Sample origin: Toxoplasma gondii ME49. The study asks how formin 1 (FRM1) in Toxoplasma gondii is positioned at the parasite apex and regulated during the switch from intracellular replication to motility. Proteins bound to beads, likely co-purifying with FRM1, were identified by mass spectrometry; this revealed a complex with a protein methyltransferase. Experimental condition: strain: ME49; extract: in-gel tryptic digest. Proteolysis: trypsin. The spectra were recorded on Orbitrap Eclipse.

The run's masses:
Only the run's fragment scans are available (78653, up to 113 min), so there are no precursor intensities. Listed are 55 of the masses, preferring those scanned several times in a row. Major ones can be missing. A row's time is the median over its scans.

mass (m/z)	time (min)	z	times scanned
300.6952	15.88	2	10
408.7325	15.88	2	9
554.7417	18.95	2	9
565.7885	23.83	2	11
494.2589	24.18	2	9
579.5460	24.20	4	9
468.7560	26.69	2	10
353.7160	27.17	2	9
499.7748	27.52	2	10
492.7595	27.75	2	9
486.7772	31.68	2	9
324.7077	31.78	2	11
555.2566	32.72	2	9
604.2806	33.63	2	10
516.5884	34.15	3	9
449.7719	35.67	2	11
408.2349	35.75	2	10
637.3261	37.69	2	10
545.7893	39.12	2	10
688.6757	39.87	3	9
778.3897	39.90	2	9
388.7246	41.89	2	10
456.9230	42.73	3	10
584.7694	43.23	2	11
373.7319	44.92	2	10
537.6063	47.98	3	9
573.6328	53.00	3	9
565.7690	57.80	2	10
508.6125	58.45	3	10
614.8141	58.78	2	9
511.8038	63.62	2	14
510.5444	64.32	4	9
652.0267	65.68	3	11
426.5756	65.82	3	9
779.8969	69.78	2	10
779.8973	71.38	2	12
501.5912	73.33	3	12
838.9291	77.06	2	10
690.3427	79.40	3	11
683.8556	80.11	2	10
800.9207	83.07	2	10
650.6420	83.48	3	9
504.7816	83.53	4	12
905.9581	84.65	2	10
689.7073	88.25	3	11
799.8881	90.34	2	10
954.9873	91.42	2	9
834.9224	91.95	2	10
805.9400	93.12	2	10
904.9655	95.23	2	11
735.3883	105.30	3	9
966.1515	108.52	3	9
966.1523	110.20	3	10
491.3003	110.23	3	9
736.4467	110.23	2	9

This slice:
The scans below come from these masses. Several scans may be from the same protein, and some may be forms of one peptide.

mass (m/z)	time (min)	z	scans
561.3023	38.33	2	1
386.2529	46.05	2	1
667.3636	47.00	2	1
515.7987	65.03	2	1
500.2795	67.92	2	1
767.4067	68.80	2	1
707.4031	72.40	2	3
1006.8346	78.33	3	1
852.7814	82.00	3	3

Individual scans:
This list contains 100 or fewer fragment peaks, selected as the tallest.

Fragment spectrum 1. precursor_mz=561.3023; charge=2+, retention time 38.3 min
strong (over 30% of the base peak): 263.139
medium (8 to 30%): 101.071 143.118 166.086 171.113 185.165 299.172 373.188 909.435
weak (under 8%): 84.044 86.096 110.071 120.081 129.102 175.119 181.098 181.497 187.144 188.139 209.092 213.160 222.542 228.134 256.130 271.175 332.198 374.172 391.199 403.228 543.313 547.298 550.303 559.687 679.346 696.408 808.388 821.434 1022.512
Ranked matches: {"VITEEFANAK": "probable"}
Source protein: polynucleotide adenylyltransferase (TGME49_226080, S8EXJ5)
Annotation: 332.198 [y3] | 403.228 [y4] | 550.303 [y5] | 679.346 [y6] | 808.388 [y7] | 909.435 [y8] | 1022.512 [y9] | 213.160 [b2] | 129.102 [y1-H2O] | 185.165 [a2] | 84.044 [imm E-H2O] | 86.096 [imm L/I] | 120.081 [imm F]

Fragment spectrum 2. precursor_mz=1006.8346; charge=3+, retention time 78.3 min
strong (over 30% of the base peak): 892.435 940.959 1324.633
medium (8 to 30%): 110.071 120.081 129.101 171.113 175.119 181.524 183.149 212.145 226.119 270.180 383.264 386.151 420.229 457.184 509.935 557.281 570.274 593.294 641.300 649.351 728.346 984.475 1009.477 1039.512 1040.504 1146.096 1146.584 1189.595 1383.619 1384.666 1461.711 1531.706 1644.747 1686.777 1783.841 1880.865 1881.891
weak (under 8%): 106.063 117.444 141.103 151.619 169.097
Ranked matches: {"APQC[Carbamidomethyl]LASPLLSPPPQHPFASSQNPSSFR": "secure"}
Source protein: Uncharacterized protein (TGRH88_055820, A0A7J6JZ70)
Annotation: 175.119 [y1] | 593.294 [y5] | 1009.477 [y9] | 1324.633 [y12] | 1461.711 [y13] | 1686.777 [y15] | 1783.841 [y16] | 892.435 [y16++] | 940.959 [y17++] | 984.475 [y18++] | 1146.096 [y21++] | 1189.595 [y22++] | 169.097 [b2] | 457.184 [b4] | 570.274 [b5] | 641.300 [b6] | 728.346 [b7] | 1040.504 [b20-NH3++] | 141.103 [a2] | 226.119 [int PQ] | 386.151 [int PQC[Carbamidomethyl]] | 420.229 [int PPPQ] | 557.281 [int PPPQH] | 110.071 [imm H] | 120.081 [imm F]

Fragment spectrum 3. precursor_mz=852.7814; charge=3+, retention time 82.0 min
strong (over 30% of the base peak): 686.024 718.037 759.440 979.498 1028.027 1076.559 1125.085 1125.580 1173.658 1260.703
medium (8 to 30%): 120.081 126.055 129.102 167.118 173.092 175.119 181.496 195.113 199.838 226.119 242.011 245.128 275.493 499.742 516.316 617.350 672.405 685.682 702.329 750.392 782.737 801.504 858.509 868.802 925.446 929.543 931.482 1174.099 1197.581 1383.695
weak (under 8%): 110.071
Ranked matches: {"KEEVSEPQAAAGVSPFAVSGVVLER": "probable"}
Source protein: Uncharacterized protein (TGRH88_055820, A0A7J6JZ70)
Annotation: 175.119 [y1] | 516.316 [y4] | 672.405 [y6] | 759.440 [y7] | 858.509 [y8] | 929.543 [y9] | 1173.658 [y11] | 1260.703 [y12] | 702.329 [b6] | 499.742 [b9++] | 1197.581 [b12] | 1383.695 [b14] | 1076.559 [y22-H2O++] | 226.119 [int PQ] | 245.128 [int PF] | 120.081 [imm F]

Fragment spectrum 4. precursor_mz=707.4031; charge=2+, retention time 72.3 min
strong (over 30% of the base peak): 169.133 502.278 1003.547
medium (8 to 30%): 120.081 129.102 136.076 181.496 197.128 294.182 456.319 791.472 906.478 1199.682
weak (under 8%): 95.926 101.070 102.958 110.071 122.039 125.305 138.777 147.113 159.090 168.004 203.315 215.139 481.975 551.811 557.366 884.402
Ranked matches: {"LTPVPDAYTPVLK": "secure"}
Source protein: polynucleotide adenylyltransferase (TGME49_226080, S8EXJ5)
Annotation: 147.113 [y1] | 456.319 [y4] | 557.366 [y5] | 791.472 [y7] | 1003.547 [y9] | 502.278 [y9++] | 551.811 [y10++] | 215.139 [b2] | 129.102 [y1-H2O] | 197.128 [b2-H2O] | 294.182 [b3-H2O] | 136.076 [imm Y]

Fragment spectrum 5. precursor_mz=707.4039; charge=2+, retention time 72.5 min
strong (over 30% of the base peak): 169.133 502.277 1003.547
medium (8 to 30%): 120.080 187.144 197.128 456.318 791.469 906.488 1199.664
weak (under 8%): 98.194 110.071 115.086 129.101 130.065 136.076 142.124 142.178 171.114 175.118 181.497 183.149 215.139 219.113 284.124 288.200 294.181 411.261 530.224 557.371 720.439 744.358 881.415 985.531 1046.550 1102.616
Same precursor as scan 4 and at about the same time. The peaks in common include scan 4's b2, y4, y5, y7, y9 and y9++.
Ranked matches: {"LTPVPDAYTPVLK": "secure"}
Source protein: polynucleotide adenylyltransferase (TGME49_226080, S8EXJ5)
Annotation: 456.318 [y4] | 557.371 [y5] | 720.439 [y6] | 791.469 [y7] | 906.488 [y8] | 1003.547 [y9] | 502.277 [y9++] | 1102.616 [y10] | 1199.664 [y11] | 215.139 [b2] | 411.261 [b4] | 129.101 [y1-H2O] | 985.531 [y9-H2O] | 197.128 [b2-H2O] | 294.181 [b3-H2O] | 187.144 [a2] | 284.124 [int PDA] | 136.076 [imm Y]

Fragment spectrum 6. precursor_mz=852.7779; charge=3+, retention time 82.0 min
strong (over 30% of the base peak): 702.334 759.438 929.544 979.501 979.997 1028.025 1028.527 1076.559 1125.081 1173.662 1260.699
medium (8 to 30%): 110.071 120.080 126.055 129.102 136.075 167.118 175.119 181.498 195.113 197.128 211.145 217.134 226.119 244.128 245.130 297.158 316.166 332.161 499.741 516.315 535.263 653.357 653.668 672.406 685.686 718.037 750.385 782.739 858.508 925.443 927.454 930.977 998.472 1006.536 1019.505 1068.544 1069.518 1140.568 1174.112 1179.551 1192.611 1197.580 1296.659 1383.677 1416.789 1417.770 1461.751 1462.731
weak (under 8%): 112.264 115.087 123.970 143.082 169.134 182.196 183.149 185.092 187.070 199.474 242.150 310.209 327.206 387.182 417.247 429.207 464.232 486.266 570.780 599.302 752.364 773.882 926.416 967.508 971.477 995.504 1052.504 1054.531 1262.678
The same precursor as scan 3 and at about the same time. The peaks in common include that scan's y1, y4, y6, y7, y8, y9, y11 and y12.
Ranked matches: {"KEEVSEPQAAAGVSPFAVSGVVLER": "probable"}
Source protein: Uncharacterized protein (TGRH88_055820, A0A7J6JZ70)
Annotation: 175.119 [y1] | 417.247 [y3] | 516.315 [y4] | 672.406 [y6] | 759.438 [y7] | 858.508 [y8] | 929.544 [y9] | 1173.662 [y11] | 1260.699 [y12] | 1416.789 [y14] | 702.334 [b6] | 927.454 [b8] | 464.232 [b8++] | 998.472 [b9] | 499.741 [b9++] | 1069.518 [b10] | 535.263 [b10++] | 1140.568 [b11] | 570.780 [b11++] | 1197.580 [b12] | 1296.659 [b13] | 1383.677 [b14] | 971.477 [b20++] | 185.092 [b3-H2O++] | 1052.504 [b10-NH3] | 1462.731 [b15-H2O] | 115.087 [int AA-CO] | 143.082 [int AA] | 217.134 [int PF-CO] | 226.119 [int PQ] | 244.128 [int GVS] | 245.130 [int PF] | 297.158 [int PQA] | 316.166 [int PFA] | 332.161 [int SPF] | 120.080 [imm F]

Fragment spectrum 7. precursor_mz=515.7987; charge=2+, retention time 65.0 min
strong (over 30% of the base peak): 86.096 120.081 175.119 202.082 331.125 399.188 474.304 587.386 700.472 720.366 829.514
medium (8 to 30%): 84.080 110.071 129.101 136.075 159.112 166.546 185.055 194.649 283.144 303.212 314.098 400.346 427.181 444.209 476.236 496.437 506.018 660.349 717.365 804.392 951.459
Ranked matches: {"SNELISVLR": "secure"}
Source protein: polynucleotide adenylyltransferase (TGME49_226080, S8EXJ5)
Annotation: 175.119 [y1] | 474.304 [y4] | 587.386 [y5] | 700.472 [y6] | 829.514 [y7] | 202.082 [b2] | 331.125 [b3] | 444.209 [b4] | 185.055 [b2-NH3] | 314.098 [b3-NH3] | 427.181 [b4-NH3] | 86.096 [imm L/I]

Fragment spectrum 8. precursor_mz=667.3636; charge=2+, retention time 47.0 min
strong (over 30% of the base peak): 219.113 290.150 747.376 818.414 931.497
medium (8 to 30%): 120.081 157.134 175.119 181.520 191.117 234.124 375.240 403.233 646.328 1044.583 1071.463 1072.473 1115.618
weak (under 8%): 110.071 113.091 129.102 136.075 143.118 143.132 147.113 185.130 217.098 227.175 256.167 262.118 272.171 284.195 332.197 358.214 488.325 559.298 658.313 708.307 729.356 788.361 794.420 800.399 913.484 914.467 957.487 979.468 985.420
Ranked matches: {"FAAILATSQQQR": "secure"}
Source protein: Uncharacterized protein (TGRH88_055820, A0A7J6JZ70)
Annotation: 175.119 [y1] | 559.298 [y4] | 646.328 [y5] | 747.376 [y6] | 818.414 [y7] | 931.497 [y8] | 1044.583 [y9] | 1115.618 [y10] | 219.113 [b2] | 290.150 [b3] | 403.233 [b4] | 800.399 [y7-H2O] | 913.484 [y8-H2O] | 914.467 [y8-NH3] | 191.117 [a2] | 375.240 [a4] | 157.134 [int AI-CO] | 185.130 [int AI] | 227.175 [int IL] | 256.167 [int AAI] | 120.081 [imm F]

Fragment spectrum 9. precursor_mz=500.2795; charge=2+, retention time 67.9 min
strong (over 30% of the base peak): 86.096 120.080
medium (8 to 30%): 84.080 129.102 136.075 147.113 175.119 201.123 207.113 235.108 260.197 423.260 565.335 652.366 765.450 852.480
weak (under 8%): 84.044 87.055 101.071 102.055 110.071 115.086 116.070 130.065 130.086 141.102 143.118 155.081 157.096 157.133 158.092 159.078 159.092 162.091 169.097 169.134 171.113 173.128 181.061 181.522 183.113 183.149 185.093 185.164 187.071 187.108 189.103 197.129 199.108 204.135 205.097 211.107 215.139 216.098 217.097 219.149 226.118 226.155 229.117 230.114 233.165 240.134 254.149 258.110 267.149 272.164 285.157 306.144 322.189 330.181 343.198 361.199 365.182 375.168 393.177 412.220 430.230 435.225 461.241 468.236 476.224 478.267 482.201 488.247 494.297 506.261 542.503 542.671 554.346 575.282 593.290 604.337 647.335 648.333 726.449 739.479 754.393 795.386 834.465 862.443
Ranked matches: {"FSLSAAYLK": "secure"}
Source protein: Uncharacterized protein (TGRH88_055820, A0A7J6JZ70)
Annotation: 147.113 [y1] | 260.197 [y2] | 423.260 [y3] | 494.297 [y4] | 565.335 [y5] | 652.366 [y6] | 765.450 [y7] | 852.480 [y8] | 235.108 [b2] | 435.225 [b4] | 506.261 [b5] | 129.102 [y1-H2O] | 130.086 [y1-NH3] | 834.465 [y8-H2O] | 217.097 [b2-H2O] | 330.181 [b3-H2O] | 488.247 [b5-H2O] | 207.113 [a2] | 478.267 [a5] | 159.078 [int SA] | 173.128 [int SL-CO] | 183.113 [int SL-H2O] | 201.123 [int SL] | 230.114 [int SAA] | 306.144 [int AAY] | 343.198 [int LSAA] | 393.177 [int SAAY] | 84.080 [imm K-NH3] | 86.096 [imm L/I] | 120.080 [imm F] | 136.075 [imm Y]

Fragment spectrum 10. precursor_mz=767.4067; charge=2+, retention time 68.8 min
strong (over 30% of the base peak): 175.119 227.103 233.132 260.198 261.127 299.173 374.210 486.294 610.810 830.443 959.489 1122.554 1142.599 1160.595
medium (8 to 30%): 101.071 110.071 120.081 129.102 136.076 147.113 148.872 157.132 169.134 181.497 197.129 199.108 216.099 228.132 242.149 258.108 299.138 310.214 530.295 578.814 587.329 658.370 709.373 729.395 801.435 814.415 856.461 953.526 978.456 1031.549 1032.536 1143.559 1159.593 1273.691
Ranked matches: {"ALNLYETAAGNLQR": "secure"}
Source protein: polynucleotide adenylyltransferase (TGME49_226080, S8EXJ5)
Annotation: 175.119 [y1] | 530.295 [y4] | 587.329 [y5] | 658.370 [y6] | 729.395 [y7] | 830.443 [y8] | 959.489 [y9] | 1122.554 [y10] | 299.173 [b3] | 157.132 [a2] | 101.071 [imm Q] | 136.076 [imm Y]

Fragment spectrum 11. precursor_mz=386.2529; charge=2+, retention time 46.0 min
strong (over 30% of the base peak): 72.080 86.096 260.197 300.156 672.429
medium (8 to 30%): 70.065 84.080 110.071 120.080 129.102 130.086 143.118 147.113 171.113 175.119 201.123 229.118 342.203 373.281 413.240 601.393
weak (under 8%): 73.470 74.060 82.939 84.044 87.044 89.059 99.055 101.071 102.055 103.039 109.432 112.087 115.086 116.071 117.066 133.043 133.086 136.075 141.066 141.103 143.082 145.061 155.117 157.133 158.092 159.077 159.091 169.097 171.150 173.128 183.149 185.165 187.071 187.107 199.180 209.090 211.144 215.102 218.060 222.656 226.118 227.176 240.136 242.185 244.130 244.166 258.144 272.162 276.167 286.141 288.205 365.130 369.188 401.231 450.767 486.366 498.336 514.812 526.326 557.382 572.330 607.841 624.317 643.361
Ranked matches: {"VADLILK": "secure"}
Source protein: polynucleotide adenylyltransferase (TGME49_226080, S8EXJ5)
Annotation: 147.113 [y1] | 260.197 [y2] | 373.281 [y3] | 486.366 [y4] | 601.393 [y5] | 672.429 [y6] | 171.113 [b2] | 286.141 [b3] | 129.102 [y1-H2O] | 130.086 [y1-NH3] | 242.185 [y2-H2O] | 143.118 [a2] | 258.144 [a3] | 159.077 [int AD-CO] | 187.071 [int AD] | 199.180 [int LI-CO] | 201.123 [int DL-CO] | 227.176 [int LI] | 229.118 [int DL] | 300.156 [int ADL] | 342.203 [int DLI] | 413.240 [int ADLI] | 72.080 [imm V] | 84.080 [imm K-NH3] | 86.096 [imm L/I]

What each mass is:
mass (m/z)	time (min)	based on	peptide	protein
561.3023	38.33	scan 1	VITEEFANAK	polynucleotide adenylyltransferase (S8EXJ5)
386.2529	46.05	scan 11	VADLILK	polynucleotide adenylyltransferase (S8EXJ5)
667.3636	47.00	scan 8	FAAILATSQQQR	Uncharacterized protein (A0A7J6JZ70)
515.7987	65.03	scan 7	SNELISVLR	polynucleotide adenylyltransferase (S8EXJ5)
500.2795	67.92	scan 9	FSLSAAYLK	Uncharacterized protein (A0A7J6JZ70)
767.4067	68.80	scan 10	ALNLYETAAGNLQR	polynucleotide adenylyltransferase (S8EXJ5)
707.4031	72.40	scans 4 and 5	LTPVPDAYTPVLK	polynucleotide adenylyltransferase (S8EXJ5)
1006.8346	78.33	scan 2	APQC[Carbamidomethyl]LASPLLSPPPQHPFASSQNPSSFR	Uncharacterized protein (A0A7J6JZ70)
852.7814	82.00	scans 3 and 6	KEEVSEPQAAAGVSPFAVSGVVLER	Uncharacterized protein (A0A7J6JZ70)

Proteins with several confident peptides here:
- Scans 1, 4, 5, 7, 10 and 11: 5 peptides of polynucleotide adenylyltransferase (TGME49_226080, S8EXJ5). These scans cover residues 243-265, 350-362, 411-417 and 546-555 of its 811 residues.
- Scans 2, 3, 6, 8 and 9: 4 peptides of Uncharacterized protein (TGRH88_055820, A0A7J6JZ70). These scans cover residues 142-153, 217-244, 336-360 and 945-953 of its 1017 residues.